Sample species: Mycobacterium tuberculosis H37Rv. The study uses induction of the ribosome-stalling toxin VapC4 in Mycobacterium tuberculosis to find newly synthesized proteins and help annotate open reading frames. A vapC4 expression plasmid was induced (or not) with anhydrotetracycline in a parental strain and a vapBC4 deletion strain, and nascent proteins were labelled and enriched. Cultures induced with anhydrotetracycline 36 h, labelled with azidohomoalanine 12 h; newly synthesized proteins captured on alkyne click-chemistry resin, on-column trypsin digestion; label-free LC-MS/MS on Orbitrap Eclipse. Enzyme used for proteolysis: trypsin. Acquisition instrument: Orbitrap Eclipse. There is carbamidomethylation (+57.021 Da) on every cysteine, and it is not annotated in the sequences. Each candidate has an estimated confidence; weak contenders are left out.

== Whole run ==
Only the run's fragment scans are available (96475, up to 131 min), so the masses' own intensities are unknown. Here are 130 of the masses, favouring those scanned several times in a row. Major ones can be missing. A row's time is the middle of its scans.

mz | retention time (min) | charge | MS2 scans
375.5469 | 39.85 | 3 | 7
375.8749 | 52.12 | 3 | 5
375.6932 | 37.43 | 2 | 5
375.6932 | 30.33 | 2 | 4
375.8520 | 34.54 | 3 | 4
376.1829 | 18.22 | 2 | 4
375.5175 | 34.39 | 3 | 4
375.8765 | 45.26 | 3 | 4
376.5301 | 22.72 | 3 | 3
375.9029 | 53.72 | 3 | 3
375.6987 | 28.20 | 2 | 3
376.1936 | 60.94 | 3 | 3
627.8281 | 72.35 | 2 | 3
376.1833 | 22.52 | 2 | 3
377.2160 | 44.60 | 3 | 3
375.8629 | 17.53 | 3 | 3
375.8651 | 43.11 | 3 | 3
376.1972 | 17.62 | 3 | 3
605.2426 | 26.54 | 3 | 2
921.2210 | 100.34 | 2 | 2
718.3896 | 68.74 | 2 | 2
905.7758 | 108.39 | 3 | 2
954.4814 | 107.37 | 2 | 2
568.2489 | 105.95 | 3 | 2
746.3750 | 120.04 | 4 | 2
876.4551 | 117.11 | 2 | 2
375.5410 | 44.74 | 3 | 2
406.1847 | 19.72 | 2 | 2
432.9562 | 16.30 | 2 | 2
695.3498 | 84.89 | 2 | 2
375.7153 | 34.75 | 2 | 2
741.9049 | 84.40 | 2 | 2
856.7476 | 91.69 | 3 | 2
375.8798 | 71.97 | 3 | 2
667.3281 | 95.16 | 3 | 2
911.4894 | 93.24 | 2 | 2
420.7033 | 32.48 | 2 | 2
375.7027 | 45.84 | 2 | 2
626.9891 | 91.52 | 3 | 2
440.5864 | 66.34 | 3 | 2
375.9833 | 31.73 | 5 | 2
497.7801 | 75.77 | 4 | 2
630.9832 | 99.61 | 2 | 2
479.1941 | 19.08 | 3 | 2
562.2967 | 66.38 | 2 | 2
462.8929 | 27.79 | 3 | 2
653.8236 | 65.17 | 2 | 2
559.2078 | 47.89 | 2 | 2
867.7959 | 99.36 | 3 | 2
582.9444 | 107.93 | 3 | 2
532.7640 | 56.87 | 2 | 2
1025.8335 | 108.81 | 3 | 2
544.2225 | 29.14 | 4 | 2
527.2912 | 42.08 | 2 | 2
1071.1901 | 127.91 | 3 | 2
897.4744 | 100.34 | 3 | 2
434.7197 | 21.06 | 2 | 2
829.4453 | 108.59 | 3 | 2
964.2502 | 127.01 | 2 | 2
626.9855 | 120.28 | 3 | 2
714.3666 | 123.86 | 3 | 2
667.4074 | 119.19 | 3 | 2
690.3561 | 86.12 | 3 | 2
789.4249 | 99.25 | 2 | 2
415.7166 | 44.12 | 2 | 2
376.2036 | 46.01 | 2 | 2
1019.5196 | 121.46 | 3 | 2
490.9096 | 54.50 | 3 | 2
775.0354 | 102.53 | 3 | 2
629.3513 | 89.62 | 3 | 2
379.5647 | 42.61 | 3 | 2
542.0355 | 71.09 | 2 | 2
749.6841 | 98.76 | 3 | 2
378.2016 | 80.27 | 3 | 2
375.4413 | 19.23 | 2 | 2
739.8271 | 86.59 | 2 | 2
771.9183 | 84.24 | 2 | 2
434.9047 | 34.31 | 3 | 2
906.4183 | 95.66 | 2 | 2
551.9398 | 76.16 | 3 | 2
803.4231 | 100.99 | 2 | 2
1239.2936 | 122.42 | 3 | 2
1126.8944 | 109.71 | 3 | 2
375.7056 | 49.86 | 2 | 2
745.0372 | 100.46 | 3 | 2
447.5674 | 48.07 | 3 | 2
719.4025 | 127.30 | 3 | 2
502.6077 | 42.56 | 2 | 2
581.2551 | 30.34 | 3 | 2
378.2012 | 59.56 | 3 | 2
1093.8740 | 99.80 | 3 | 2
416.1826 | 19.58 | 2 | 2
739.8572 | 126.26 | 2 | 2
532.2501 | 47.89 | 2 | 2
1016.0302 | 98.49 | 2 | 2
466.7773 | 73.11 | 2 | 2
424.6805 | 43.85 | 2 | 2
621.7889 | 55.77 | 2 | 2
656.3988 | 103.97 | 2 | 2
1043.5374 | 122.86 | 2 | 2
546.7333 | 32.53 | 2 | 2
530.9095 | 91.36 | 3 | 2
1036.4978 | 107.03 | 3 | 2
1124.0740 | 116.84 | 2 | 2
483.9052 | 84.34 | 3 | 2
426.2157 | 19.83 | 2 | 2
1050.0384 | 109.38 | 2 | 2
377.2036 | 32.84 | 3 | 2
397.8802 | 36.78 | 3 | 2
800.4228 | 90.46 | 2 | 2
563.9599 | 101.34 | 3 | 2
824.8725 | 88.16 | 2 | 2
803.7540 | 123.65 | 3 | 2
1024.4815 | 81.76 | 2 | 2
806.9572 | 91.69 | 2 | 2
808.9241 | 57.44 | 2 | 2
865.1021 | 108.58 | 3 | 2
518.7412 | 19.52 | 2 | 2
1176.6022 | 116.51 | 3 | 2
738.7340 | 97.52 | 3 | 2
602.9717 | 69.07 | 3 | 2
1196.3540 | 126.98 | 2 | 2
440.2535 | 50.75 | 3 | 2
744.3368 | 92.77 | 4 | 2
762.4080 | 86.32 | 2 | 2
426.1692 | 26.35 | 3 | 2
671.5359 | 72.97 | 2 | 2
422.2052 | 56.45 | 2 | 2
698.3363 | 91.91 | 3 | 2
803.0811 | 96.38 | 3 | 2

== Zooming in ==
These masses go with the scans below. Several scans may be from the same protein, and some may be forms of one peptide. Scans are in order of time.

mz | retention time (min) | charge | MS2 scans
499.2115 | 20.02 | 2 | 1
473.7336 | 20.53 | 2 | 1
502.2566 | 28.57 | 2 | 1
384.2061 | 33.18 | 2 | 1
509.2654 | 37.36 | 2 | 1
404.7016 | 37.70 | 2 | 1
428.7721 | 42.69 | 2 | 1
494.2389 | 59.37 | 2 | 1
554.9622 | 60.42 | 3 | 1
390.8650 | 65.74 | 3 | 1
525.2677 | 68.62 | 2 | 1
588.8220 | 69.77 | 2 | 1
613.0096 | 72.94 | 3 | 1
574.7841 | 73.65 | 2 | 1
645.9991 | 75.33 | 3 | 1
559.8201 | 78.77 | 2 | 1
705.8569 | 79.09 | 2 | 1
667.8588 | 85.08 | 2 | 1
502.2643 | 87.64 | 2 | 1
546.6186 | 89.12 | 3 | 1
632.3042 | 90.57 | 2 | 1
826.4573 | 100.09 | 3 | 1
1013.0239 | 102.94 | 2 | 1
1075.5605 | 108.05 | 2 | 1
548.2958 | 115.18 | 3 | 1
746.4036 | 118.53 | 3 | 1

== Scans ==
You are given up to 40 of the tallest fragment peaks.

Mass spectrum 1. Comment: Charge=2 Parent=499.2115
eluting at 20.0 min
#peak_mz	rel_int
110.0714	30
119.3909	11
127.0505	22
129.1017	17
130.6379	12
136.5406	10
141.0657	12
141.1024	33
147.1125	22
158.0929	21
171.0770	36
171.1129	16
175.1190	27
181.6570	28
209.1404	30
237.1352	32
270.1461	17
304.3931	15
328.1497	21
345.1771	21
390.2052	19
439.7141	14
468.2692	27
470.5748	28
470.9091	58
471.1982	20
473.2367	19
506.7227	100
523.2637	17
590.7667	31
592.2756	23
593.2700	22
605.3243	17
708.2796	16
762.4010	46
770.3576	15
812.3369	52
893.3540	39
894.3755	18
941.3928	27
Assignment: NACEQGYR
Assignment confidence: moderate
Could also be: nothing close
Source protein: Mycoketide-CoA synthase (pks12, I6XD69), if the peptide is right
Peak labels:
* 158.0929 = a2
* 175.1190 = y1
* 523.2637 = y4
* 812.3369 = y6

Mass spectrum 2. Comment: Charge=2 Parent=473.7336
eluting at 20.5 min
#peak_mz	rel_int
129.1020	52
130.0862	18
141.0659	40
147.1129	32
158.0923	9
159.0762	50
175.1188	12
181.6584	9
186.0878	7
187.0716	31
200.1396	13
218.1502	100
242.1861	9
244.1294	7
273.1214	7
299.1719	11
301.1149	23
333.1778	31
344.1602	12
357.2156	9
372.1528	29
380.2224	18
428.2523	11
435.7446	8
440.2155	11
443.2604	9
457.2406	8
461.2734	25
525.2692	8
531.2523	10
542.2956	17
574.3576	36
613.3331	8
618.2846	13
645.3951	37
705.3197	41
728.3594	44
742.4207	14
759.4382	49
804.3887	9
Assignment: AAVSSSGPDR
Assignment confidence: high
Could also be: nothing close
Source protein: Mycoketide-CoA synthase (pks12, I6XD69)
Peak labels:
* 158.0923 = y1-NH3
* 175.1188 = y1
* 273.1214 = y2-NH3
* 344.1602 = y7-H2O++
* 531.2523 = y5
* 618.2846 = y6
* 705.3197 = y7
* 804.3887 = y8
Likely also present: GENALKDAK (2+), giving y1 147.1129, b2 187.0716, y2 218.1502, b3 301.1149, y3 333.1778, b4 372.1528, y4 461.2734, y5 574.3576, b6 613.3331, y6 645.3951, b7 728.3594, y7 759.4382

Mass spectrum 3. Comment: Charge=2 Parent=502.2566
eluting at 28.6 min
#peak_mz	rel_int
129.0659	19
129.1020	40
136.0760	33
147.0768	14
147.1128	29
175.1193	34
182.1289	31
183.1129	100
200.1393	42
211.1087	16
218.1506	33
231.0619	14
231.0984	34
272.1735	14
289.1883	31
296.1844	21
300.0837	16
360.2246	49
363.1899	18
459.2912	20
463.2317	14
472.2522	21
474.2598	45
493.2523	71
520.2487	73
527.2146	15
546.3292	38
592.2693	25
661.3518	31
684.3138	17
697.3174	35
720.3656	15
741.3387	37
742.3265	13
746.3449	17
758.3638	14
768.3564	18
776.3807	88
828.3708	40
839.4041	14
Assignment: QVDDSVAAAK
Assignment confidence: very high
Could also be: nothing close
Source protein: Mycoketide-CoA synthase (pks12, I6XD69)
Peak labels:
* 129.1020 = y1-H2O
* 147.1128 = y1
* 200.1393 = a2
* 211.1087 = b2-NH3
* 218.1506 = y2
* 231.0619 = internal DD
* 289.1883 = y3
* 360.2246 = y4
* 459.2912 = y5
* 493.2523 = p-H2O++
* 527.2146 = b5-H2O
* 546.3292 = y6
* 661.3518 = y7
* 697.3174 = b7-H2O
* 758.3638 = y8-H2O
* 768.3564 = b8-H2O
* 776.3807 = y8

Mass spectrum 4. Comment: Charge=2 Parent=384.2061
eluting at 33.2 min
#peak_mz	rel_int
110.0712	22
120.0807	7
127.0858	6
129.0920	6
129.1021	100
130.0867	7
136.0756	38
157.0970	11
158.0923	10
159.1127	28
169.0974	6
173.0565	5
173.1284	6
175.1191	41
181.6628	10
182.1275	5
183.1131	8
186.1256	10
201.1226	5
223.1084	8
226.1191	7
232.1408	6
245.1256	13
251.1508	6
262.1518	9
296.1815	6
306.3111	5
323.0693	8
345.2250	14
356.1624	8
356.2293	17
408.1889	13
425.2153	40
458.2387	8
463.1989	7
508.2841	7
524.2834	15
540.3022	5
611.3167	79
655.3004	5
Assignment: GVSVYSR
Assignment confidence: very high
Could also be: nothing close
Source protein: Mycoketide-CoA synthase (pks12, I6XD69)
Peak labels:
* 129.1021 = a2
* 136.0756 = immonium Y
* 157.0970 = b2
* 158.0923 = y1-NH3
* 175.1191 = y1
* 226.1191 = b3-H2O
* 245.1256 = y2-NH3
* 262.1518 = y2
* 408.1889 = y3-NH3
* 425.2153 = y3
* 524.2834 = y4
* 611.3167 = y5

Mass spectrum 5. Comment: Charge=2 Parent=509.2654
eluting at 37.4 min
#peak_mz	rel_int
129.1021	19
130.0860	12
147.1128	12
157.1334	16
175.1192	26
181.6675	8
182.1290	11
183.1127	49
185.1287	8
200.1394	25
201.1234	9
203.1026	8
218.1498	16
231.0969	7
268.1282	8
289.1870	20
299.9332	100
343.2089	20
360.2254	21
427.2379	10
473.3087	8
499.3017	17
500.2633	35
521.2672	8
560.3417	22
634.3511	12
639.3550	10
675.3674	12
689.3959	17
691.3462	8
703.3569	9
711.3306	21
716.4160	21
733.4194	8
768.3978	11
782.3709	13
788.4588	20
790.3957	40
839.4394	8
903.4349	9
Assignment: QVDDSLAAAK
Assignment confidence: very high
Could also be: nothing close
Source protein: Mycoketide-CoA synthase (pks12, I6XD69)
Peak labels:
* 129.1021 = y1-H2O
* 130.0860 = y1-NH3
* 147.1128 = y1
* 200.1394 = a2
* 201.1234 = y2-NH3
* 218.1498 = y2
* 289.1870 = y3
* 360.2254 = y4
* 473.3087 = y5
* 500.2633 = p-H2O++
* 560.3417 = y6
* 675.3674 = y7
* 711.3306 = b7-H2O
* 782.3709 = b8-H2O
* 790.3957 = y8
Likely also present: IAEGM[+15.9949]GVPAR (2+), giving y1 175.1192, b2 185.1287, y3 343.2089, y5 499.3017, y7 703.3569, y9 903.4349

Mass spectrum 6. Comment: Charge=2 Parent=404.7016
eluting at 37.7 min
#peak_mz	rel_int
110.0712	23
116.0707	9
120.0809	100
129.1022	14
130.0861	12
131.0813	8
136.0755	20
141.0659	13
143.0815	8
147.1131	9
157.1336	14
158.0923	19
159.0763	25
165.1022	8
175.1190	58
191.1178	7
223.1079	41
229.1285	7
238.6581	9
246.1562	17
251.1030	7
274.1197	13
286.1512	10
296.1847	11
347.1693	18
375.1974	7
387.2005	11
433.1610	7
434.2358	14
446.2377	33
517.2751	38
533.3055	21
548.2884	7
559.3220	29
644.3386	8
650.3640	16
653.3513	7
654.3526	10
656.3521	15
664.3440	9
Assignment: GSFAVGDR
Assignment confidence: very high
Could also be: nothing close
Source protein: Mycoketide-CoA synthase (pks12, I6XD69)
Peak labels:
* 120.0809 = immonium F
* 158.0923 = y1-NH3
* 175.1190 = y1
* 274.1197 = b3-H2O
* 347.1693 = y3
* 446.2377 = y4
* 517.2751 = y5
* 664.3440 = y6

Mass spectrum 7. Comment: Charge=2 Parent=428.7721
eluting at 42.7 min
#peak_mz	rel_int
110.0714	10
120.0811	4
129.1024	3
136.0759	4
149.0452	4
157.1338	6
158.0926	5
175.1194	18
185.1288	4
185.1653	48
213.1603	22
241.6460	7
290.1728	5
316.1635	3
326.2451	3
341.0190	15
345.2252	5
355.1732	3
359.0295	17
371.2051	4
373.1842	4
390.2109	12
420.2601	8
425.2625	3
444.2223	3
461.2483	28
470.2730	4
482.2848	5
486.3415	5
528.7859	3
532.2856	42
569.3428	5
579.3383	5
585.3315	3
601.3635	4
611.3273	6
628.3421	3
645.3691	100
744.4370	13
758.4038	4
Assignment: RVDVVLR
Assignment confidence: high
Could also be: nothing close
Source protein: Mycoketide-CoA synthase (pks12, I6XD69) (or a close relative)
Peak labels:
* 158.0926 = y1-NH3
* 175.1194 = y1
* 371.2051 = b3
* 420.2601 = p-NH3++
* 470.2730 = b4
* 486.3415 = y4
* 569.3428 = b5
* 601.3635 = y5

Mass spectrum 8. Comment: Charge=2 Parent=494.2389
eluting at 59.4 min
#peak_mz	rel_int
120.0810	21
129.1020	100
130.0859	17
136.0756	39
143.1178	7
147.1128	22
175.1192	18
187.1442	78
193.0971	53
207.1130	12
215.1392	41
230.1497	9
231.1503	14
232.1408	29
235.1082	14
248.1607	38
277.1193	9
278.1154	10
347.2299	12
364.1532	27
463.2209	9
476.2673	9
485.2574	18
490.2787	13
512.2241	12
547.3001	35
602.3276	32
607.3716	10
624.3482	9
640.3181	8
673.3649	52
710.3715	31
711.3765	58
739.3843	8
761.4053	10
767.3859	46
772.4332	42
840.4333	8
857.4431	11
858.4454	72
Assignment: GYGYGPAFR
Assignment confidence: very high
Could also be: nothing close
Source protein: Mycoketide-CoA synthase (pks12, I6XD69)
Peak labels:
* 120.0810 = immonium F
* 136.0756 = immonium Y
* 175.1192 = y1
* 193.0971 = a2
* 278.1154 = b3
* 490.2787 = y4
* 547.3001 = y5
* 767.3859 = y7

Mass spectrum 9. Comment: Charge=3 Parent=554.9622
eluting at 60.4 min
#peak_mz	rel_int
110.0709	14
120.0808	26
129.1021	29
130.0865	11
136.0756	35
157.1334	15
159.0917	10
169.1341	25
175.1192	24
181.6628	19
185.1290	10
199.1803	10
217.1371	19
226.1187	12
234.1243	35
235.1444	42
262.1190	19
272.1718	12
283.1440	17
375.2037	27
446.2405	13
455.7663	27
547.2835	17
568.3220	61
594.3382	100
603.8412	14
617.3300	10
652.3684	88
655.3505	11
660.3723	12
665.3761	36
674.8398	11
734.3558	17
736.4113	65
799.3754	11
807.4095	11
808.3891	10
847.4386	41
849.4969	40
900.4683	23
Assignment: SKVDAAWHLHELTR
Assignment confidence: high
Could also be: nothing close
Source protein: Mycoketide-CoA synthase (pks12, I6XD69)
Peak labels:
* 110.0709 = immonium H
* 159.0917 = immonium W
* 175.1192 = y1
* 617.3300 = y10++
* 655.3505 = y5
* 674.8398 = y11++
Likely also present: NFLAAPPPQR (2+), giving b2 262.1190, b3 375.2037, b4 446.2405, y5 594.3382, y6 665.3761, y7 736.4113, y8 849.4969

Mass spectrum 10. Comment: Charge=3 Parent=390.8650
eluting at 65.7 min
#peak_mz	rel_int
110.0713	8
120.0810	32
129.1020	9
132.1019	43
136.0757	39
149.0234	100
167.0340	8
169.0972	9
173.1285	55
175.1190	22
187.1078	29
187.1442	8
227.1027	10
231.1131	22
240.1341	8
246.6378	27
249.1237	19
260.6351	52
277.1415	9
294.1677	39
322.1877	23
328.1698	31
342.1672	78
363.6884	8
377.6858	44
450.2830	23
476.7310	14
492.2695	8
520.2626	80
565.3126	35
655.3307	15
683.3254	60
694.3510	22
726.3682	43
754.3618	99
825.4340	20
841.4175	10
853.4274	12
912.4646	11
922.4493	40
Assignment: SLEFEDKFR
Assignment confidence: very high
Could also be: nothing close
Source protein: Mycoketide-CoA synthase (pks12, I6XD69)
Peak labels:
* 120.0810 = immonium F
* 173.1285 = a2
* 175.1190 = y1
* 322.1877 = y2
* 450.2830 = y3
* 476.7310 = y7-H2O++
* 565.3126 = y4
* 694.3510 = y5
* 841.4175 = y6

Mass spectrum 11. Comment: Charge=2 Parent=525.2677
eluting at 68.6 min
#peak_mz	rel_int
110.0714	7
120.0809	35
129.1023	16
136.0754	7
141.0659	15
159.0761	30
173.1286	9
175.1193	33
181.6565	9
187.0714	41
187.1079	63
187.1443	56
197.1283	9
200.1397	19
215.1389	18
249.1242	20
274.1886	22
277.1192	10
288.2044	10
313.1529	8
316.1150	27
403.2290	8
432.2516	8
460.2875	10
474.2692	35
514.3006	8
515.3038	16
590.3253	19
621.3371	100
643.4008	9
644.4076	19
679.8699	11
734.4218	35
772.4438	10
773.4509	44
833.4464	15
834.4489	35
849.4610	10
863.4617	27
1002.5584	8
Assignment: GEEIFAEVR
Assignment confidence: very high
Could also be: nothing close
Source protein: Mycoketide-CoA synthase (pks12, I6XD69)
Peak labels:
* 120.0809 = immonium F
* 159.0761 = a2
* 175.1193 = y1
* 187.0714 = b2
* 274.1886 = y2
* 316.1150 = b3
* 403.2290 = y3
* 474.2692 = y4
* 621.3371 = y5
* 734.4218 = y6
* 863.4617 = y7

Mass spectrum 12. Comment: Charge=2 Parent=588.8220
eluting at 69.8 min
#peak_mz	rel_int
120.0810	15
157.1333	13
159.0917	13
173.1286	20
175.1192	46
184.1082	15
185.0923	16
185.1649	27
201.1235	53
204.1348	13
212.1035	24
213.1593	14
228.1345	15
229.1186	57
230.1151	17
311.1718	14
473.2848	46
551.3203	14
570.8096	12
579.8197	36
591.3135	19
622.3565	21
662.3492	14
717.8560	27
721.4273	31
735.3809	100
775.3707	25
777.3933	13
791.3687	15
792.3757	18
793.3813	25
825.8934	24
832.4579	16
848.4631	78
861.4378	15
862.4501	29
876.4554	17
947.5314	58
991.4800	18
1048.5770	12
Assignment: QTVLFDQAVR
Assignment confidence: very high
Could also be: nothing close
Source protein: Mycoketide-CoA synthase (pks12, I6XD69)
Peak labels:
* 120.0810 = immonium F
* 173.1286 = internal TV-CO
* 175.1192 = y1
* 185.1649 = internal VL-CO
* 201.1235 = internal TV
* 212.1035 = b2-H2O
* 213.1593 = internal VL
* 230.1151 = b2
* 311.1718 = b3-H2O
* 473.2848 = y4
* 579.8197 = p-H2O++
* 735.3809 = y6
* 848.4631 = y7
* 947.5314 = y8
* 1048.5770 = y9

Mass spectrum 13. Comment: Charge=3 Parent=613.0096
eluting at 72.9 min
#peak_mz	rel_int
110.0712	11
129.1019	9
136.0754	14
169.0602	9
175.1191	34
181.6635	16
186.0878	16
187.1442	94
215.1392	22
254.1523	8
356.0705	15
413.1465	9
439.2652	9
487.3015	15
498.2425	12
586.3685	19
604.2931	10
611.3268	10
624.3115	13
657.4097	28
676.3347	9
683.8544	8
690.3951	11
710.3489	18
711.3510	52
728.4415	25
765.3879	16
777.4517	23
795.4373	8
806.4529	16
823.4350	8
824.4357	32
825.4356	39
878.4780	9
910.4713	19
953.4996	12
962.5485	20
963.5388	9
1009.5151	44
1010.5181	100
Assignment: VLIHAGTGGVGM[+15.9949]AAVQLAR
Assignment confidence: high
Could also be: nothing close
Source protein: Mycoketide-CoA synthase (pks12, I6XD69) (or a close relative)
Peak labels:
* 110.0712 = immonium H
* 175.1191 = y1
* 487.3015 = y4
* 586.3685 = y5
* 657.4097 = y6
* 728.4415 = y7
* 806.4529 = b9
* 823.4350 = b18-NH3++
* 962.5485 = b11

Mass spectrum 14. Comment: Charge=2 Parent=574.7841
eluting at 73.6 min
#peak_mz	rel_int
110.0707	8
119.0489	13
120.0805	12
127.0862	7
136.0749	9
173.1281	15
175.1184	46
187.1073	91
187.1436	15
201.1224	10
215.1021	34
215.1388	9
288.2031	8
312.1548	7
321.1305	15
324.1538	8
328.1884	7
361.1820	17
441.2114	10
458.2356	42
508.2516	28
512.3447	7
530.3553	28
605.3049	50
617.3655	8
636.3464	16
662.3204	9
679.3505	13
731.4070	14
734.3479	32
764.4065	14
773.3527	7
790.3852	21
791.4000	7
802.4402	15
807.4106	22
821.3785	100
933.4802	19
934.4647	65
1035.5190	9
Assignment: DVLSEFPADR
Assignment confidence: very high
Could also be: nothing close
Source protein: Mycoketide-CoA synthase (pks12, I6XD69)
Peak labels:
* 120.0805 = immonium F
* 173.1281 = internal LS-CO
* 175.1184 = y1
* 187.1073 = a2
* 201.1224 = internal LS
* 215.1021 = b2
* 328.1884 = b3
* 361.1820 = y3
* 441.2114 = y4-NH3
* 458.2356 = y4
* 605.3049 = y5
* 734.3479 = y6
* 821.3785 = y7
* 934.4647 = y8

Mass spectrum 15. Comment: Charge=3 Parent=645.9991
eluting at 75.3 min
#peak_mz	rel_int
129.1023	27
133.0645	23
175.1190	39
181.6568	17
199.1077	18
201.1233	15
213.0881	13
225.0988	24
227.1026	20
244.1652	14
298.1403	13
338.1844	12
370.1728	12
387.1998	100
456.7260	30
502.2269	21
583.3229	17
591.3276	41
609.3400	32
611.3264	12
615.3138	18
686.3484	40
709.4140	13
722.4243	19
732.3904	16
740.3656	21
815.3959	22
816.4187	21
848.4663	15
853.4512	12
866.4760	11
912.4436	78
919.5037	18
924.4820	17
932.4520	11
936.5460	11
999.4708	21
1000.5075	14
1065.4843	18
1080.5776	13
Assignment: SHIATVLGSASPEAIDPDR
Assignment confidence: very high
Could also be: nothing close
Source protein: Mycoketide-CoA synthase (pks12, I6XD69)
Peak labels:
* 175.1190 = y1
* 199.1077 = internal PE-CO
* 201.1233 = internal TV
* 213.0881 = internal DP
* 225.0988 = b2
* 227.1026 = internal PE
* 298.1403 = internal PEA
* 338.1844 = b3
* 370.1728 = y3-NH3
* 387.1998 = y3
* 456.7260 = y8++
* 502.2269 = y4
* 591.3276 = b6-H2O
* 609.3400 = b6
* 615.3138 = y5
* 686.3484 = y6
* 722.4243 = b7
* 815.3959 = y7
* 848.4663 = b9-H2O
* 866.4760 = b9
* 912.4436 = y8
* 919.5037 = b10-H2O
* 999.4708 = y9

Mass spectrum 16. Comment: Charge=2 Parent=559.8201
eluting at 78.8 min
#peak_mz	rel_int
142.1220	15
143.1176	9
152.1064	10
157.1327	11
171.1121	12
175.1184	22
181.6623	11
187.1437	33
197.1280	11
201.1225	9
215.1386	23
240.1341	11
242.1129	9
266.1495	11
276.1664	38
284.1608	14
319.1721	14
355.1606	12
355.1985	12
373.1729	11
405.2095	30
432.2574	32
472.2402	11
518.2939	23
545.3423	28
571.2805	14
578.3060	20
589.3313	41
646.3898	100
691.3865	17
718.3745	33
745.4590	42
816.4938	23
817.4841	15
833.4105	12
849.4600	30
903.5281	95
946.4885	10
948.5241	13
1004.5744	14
Assignment: VAVSAIAANFR
Assignment confidence: high
Could also be: nothing close
Source protein: Mycoketide-CoA synthase (pks12, I6XD69)
Peak labels:
* 143.1176 = a2
* 171.1121 = b2
* 175.1184 = y1
* 578.3060 = y5
* 691.3865 = y6
* 849.4600 = y8
* 948.5241 = y9
Likely also present: LTSAVTLLSGR (2+), giving b2 215.1386, y3 319.1721, y4 432.2574, y5 545.3423, y6 646.3898, y7 745.4590, y8 816.4938, y9 903.5281, y10 1004.5744

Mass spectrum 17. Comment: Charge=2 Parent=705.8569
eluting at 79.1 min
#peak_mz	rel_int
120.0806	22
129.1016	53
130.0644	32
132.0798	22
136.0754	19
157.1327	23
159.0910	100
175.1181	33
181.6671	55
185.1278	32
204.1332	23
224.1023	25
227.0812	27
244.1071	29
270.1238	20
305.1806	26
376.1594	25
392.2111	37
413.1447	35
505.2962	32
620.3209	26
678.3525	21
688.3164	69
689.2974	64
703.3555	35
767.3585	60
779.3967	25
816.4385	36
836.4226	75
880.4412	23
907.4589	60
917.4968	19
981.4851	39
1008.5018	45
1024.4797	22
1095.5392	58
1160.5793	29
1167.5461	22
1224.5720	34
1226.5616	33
Assignment: LAMSTAGTFENLR
Assignment confidence: very high
Could also be: nothing close
Source protein: Mycoketide-CoA synthase (pks12, I6XD69)
Peak labels:
* 120.0806 = immonium F
* 157.1327 = a2
* 175.1181 = y1
* 185.1278 = b2
* 678.3525 = y5
* 779.3967 = y6
* 836.4226 = y7
* 907.4589 = y8
* 1008.5018 = y9
* 1095.5392 = y10
Likely also present: WGADTIM[+15.9949]DLSTGK (2+), giving y2 204.1332, b2 244.1071, y3 305.1806, y4 392.2111, y5 505.2962, y6 620.3209, y7 767.3585, y8 880.4412, y9 981.4851, y11 1167.5461, y12 1224.5720

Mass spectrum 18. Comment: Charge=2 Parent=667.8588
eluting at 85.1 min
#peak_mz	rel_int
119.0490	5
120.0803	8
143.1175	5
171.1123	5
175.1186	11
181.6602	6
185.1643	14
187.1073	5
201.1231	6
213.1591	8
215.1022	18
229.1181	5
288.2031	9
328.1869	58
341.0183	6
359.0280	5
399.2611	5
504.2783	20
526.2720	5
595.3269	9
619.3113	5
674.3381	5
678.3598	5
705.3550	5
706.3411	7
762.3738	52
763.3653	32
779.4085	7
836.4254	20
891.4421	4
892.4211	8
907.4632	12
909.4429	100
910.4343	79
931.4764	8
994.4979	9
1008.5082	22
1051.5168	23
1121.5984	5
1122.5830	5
Assignment: LGLGSAGTFENLR
Assignment confidence: very high
Could also be: nothing close
Source protein: Mycoketide-CoA synthase (pks12, I6XD69)
Peak labels:
* 120.0803 = immonium F
* 143.1175 = a2
* 171.1123 = b2
* 175.1186 = y1
* 288.2031 = y2
* 678.3598 = y5
* 762.3738 = y6-NH3
* 779.4085 = y6
* 836.4254 = y7
* 907.4632 = y8
* 994.4979 = y9
* 1051.5168 = y10
Likely also present: VDLVFGSNSELR (2+), giving b2 215.1022, b3 328.1869, y4 504.2783, y6 705.3550, y8 909.4429, y9 1008.5082, y10 1121.5984

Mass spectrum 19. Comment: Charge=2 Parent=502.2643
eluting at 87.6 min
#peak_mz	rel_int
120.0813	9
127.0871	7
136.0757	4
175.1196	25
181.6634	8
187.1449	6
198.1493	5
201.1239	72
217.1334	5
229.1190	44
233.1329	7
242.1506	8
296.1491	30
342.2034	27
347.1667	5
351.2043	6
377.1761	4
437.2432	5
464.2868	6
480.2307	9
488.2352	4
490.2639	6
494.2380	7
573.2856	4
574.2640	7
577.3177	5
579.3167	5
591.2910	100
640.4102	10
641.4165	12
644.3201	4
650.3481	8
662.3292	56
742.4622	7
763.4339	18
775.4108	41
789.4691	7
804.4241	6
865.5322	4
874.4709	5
Assignment: DLLAPFGDR
Assignment confidence: very high
Could also be: nothing close
Source protein: Mycoketide-CoA synthase (pks12, I6XD69)
Peak labels:
* 120.0813 = immonium F
* 175.1196 = y1
* 201.1239 = a2
* 229.1190 = b2
* 296.1491 = y5++
* 342.2034 = b3
* 347.1667 = y3
* 494.2380 = y4
* 573.2856 = y5-H2O
* 574.2640 = y5-NH3
* 591.2910 = y5
* 644.3201 = y6-H2O
* 662.3292 = y6
* 775.4108 = y7
Likely also present: IQIADIGFK (2+), giving b2 242.1506, y3 351.2043, y4 464.2868, y5 579.3167, y7 763.4339

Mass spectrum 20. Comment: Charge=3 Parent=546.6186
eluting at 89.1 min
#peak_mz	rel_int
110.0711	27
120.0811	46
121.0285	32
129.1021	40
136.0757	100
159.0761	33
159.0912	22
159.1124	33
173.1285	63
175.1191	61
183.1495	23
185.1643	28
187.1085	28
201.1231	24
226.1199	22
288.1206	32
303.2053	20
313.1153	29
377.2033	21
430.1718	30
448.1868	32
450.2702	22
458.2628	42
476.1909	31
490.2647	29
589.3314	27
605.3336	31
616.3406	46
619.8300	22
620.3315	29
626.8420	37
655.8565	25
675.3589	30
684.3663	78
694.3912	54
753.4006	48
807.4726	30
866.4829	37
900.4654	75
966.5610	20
Assignment: GDVGTGWVLHAEGALR
Assignment confidence: high
Could also be: nothing close
Source protein: Mycoketide-CoA synthase (pks12, I6XD69)
Peak labels:
* 110.0711 = immonium H
* 159.0912 = immonium W
* 175.1191 = y1
* 377.2033 = y7++
* 616.3406 = y6
* 753.4006 = y7
* 866.4829 = y8

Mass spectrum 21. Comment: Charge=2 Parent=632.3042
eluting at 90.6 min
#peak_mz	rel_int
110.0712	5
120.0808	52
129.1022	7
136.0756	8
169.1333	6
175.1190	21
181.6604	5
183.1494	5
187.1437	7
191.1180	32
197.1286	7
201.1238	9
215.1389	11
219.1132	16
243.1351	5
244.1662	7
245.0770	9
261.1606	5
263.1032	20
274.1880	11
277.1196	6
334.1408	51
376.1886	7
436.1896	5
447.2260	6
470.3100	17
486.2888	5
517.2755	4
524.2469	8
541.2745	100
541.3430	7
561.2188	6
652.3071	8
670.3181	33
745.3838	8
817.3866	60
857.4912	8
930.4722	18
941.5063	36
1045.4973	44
Assignment: AFDLFEPGPDR
Assignment confidence: very high
Could also be: nothing close
Source protein: Mycoketide-CoA synthase (pks12, I6XD69)
Peak labels:
* 120.0808 = immonium F
* 175.1190 = y1
* 191.1180 = a2
* 219.1132 = b2
* 261.1606 = internal LF
* 263.1032 = internal FD
* 277.1196 = internal FE
* 334.1408 = b3
* 376.1886 = internal FDL
* 447.2260 = b4
* 524.2469 = y5-NH3
* 541.2745 = y5
* 652.3071 = y6-H2O
* 670.3181 = y6
* 817.3866 = y7
* 930.4722 = y8
* 1045.4973 = y9
Likely also present: TLGKPVNFVPVIDQDVR (3+), giving b2 215.1389, y2 274.1880, y4 517.2755, y6 745.3838, b8 857.4912, y8 941.5063

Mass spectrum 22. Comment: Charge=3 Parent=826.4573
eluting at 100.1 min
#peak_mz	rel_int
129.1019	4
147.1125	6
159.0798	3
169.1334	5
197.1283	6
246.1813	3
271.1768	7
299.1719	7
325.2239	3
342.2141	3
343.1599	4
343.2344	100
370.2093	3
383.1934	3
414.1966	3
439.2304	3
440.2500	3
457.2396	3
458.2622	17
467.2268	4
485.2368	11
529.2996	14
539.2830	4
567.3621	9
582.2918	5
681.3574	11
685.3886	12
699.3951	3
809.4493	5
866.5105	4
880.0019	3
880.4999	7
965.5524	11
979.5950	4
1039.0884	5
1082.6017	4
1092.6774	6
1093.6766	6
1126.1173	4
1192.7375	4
Assignment: AGVSSFGISGTNAHVIIEAVPVVPR
Assignment confidence: low
Could also be: nothing close
Source protein: Mycoketide-CoA synthase (pks12, I6XD69), if the peptide is right
Peak labels:
* 567.3621 = y5
* 866.5105 = y8
* 880.0019 = y17++
* 979.5950 = y9
* 1092.6774 = y10
* 1093.6766 = y10 13C

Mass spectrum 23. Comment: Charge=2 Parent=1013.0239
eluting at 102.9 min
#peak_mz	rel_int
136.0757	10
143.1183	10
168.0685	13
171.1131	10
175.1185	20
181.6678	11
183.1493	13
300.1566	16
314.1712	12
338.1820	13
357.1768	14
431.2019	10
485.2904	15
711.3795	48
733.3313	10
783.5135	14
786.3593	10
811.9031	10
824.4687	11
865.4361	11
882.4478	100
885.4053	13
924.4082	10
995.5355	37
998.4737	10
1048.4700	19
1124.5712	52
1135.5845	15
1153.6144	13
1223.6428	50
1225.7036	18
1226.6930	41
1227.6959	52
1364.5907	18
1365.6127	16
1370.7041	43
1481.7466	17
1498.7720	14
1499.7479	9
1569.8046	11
Assignment: AVVGEAQFVELPTYAFQR
Assignment confidence: very high
Could also be: nothing close
Source protein: Mycoketide-CoA synthase (pks12, I6XD69)
Peak labels:
* 136.0757 = immonium Y
* 143.1183 = a2
* 171.1131 = b2
* 175.1185 = y1
* 357.1768 = internal VGEA
* 882.4478 = y7
* 995.5355 = y8
* 1124.5712 = y9
* 1223.6428 = y10
* 1370.7041 = y11
* 1481.7466 = y12-NH3
* 1498.7720 = y12
* 1569.8046 = y13

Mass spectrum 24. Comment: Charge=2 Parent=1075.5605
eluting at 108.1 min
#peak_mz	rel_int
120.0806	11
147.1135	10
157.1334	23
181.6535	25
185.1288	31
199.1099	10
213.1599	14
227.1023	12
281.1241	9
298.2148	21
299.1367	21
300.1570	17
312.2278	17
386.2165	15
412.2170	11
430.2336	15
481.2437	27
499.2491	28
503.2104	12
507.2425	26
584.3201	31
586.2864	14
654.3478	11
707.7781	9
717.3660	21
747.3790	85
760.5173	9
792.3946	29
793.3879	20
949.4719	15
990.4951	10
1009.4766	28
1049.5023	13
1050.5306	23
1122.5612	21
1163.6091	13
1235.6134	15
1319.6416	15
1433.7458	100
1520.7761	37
Assignment: SATGLSLSPTLIFDYPTPNR
Assignment confidence: high
Could also be: nothing close
Source protein: Mycoketide-CoA synthase (pks12, I6XD69)
Peak labels:
* 120.0806 = immonium F
* 199.1099 = internal PT
* 299.1367 = b4-H2O
* 386.2165 = y3
* 412.2170 = b5-H2O
* 430.2336 = b5
* 499.2491 = b6-H2O
* 584.3201 = y5
* 747.3790 = y6
* 1009.4766 = y8
* 1122.5612 = y9
* 1433.7458 = y12
* 1520.7761 = y13

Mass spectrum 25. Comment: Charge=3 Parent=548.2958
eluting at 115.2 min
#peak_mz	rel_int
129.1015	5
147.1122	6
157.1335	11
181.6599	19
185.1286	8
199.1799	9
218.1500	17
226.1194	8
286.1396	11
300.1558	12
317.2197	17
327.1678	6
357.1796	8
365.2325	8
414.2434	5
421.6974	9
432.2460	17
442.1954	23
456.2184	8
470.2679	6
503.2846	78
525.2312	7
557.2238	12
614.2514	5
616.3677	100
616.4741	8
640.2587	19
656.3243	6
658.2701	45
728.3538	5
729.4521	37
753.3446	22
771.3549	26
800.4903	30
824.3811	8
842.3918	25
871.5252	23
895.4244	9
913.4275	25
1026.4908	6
Assignment: EDVADLAGAAVWGLVR as its M+1 isotope
Assignment confidence: very low
Could also be: nothing close
Source protein: Mycoketide-CoA synthase (pks12, I6XD69), if the peptide is right
Peak labels:
* 286.1396 = internal DVA
* 300.1558 = internal ADL
* 357.1796 = internal DLAG
* 365.2325 = y6++
* 729.4521 = y6
* 753.3446 = b8-H2O
* 771.3549 = b8
* 800.4903 = y7
* 824.3811 = b9-H2O
* 842.3918 = b9
* 871.5252 = y8
* 895.4244 = b10-H2O
* 913.4275 = b10

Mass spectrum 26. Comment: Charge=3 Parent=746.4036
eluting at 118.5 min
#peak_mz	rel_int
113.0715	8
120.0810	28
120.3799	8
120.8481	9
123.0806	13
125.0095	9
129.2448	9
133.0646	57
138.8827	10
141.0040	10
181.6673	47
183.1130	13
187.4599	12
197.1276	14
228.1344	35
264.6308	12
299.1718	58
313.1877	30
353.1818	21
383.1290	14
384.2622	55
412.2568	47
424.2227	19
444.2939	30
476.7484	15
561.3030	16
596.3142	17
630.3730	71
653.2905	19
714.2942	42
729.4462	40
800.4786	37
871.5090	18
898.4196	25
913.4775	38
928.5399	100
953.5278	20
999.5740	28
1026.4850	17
Assignment: GAVALPGEDVTDLAGAAVWGLVR
Assignment confidence: high
Could also be: nothing close
Source protein: Mycoketide-CoA synthase (pks12, I6XD69)
Peak labels:
* 228.1344 = b3
* 299.1718 = b4
* 313.1877 = internal LAGA
* 384.2622 = a5
* 412.2568 = b5
* 444.2939 = y4
* 630.3730 = y5
* 729.4462 = y6
* 800.4786 = y7
* 871.5090 = y8
* 913.4775 = y18++
* 928.5399 = y9
* 999.5740 = y10

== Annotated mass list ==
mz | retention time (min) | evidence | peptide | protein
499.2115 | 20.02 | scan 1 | NACEQGYR (uncertain) | pks12, if the peptide is right
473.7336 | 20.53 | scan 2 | AAVSSSGPDR | pks12
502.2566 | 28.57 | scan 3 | QVDDSVAAAK | pks12
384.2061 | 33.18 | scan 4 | GVSVYSR | pks12
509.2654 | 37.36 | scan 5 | QVDDSLAAAK | pks12
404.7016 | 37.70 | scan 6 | GSFAVGDR | pks12
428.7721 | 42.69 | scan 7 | RVDVVLR | pks12 (or a close relative)
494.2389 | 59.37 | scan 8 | GYGYGPAFR | pks12
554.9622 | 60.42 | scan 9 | SKVDAAWHLHELTR | pks12
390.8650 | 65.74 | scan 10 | SLEFEDKFR | pks12
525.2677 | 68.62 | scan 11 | GEEIFAEVR | pks12
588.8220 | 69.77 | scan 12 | QTVLFDQAVR | pks12
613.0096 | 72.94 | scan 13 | VLIHAGTGGVGM[+15.9949]AAVQLAR | pks12 (or a close relative)
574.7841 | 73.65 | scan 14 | DVLSEFPADR | pks12
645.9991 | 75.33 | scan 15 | SHIATVLGSASPEAIDPDR | pks12
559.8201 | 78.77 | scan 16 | VAVSAIAANFR | pks12
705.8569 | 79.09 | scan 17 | LAMSTAGTFENLR | pks12
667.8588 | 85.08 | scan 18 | LGLGSAGTFENLR | pks12
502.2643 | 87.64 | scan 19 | DLLAPFGDR | pks12
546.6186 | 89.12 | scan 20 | GDVGTGWVLHAEGALR | pks12
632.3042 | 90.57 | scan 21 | AFDLFEPGPDR | pks12
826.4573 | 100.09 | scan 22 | AGVSSFGISGTNAHVIIEAVPVVPR (uncertain) | pks12, if the peptide is right
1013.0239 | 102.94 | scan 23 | AVVGEAQFVELPTYAFQR | pks12
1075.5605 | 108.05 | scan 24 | SATGLSLSPTLIFDYPTPNR | pks12
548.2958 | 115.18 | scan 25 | EDVADLAGAAVWGLVR as its M+1 isotope (only a guess) | pks12, if the peptide is right
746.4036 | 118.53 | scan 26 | GAVALPGEDVTDLAGAAVWGLVR | pks12

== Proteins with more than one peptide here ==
- Scans 2, 3, 4, 5, 6, 7, 8, 9, 10, 11, 12, 13, 14, 15, 16, 17, 18, 19, 20, 21, 23, 24 and 26: 23 peptides of Mycoketide-CoA synthase (pks12, I6XD69). These scans cover residues 700-708, 805-814, 1093-1101, 1360-1372, 1496-1514, 1547-1555, 1783-1803, 1935-1944, 2010-2029, 2087-2096, 2899-2916, 3034-3056, 3090-3098, 3216-3225, 3300-3322, 3389-3401, 3419-3429, 3461-3468, 3643-3653, 3967-3976 and 4003-4021 of its 4151 residues. 2 of the peptides could also come from a close relative. Scans 1, 22 and 25 may belong here too.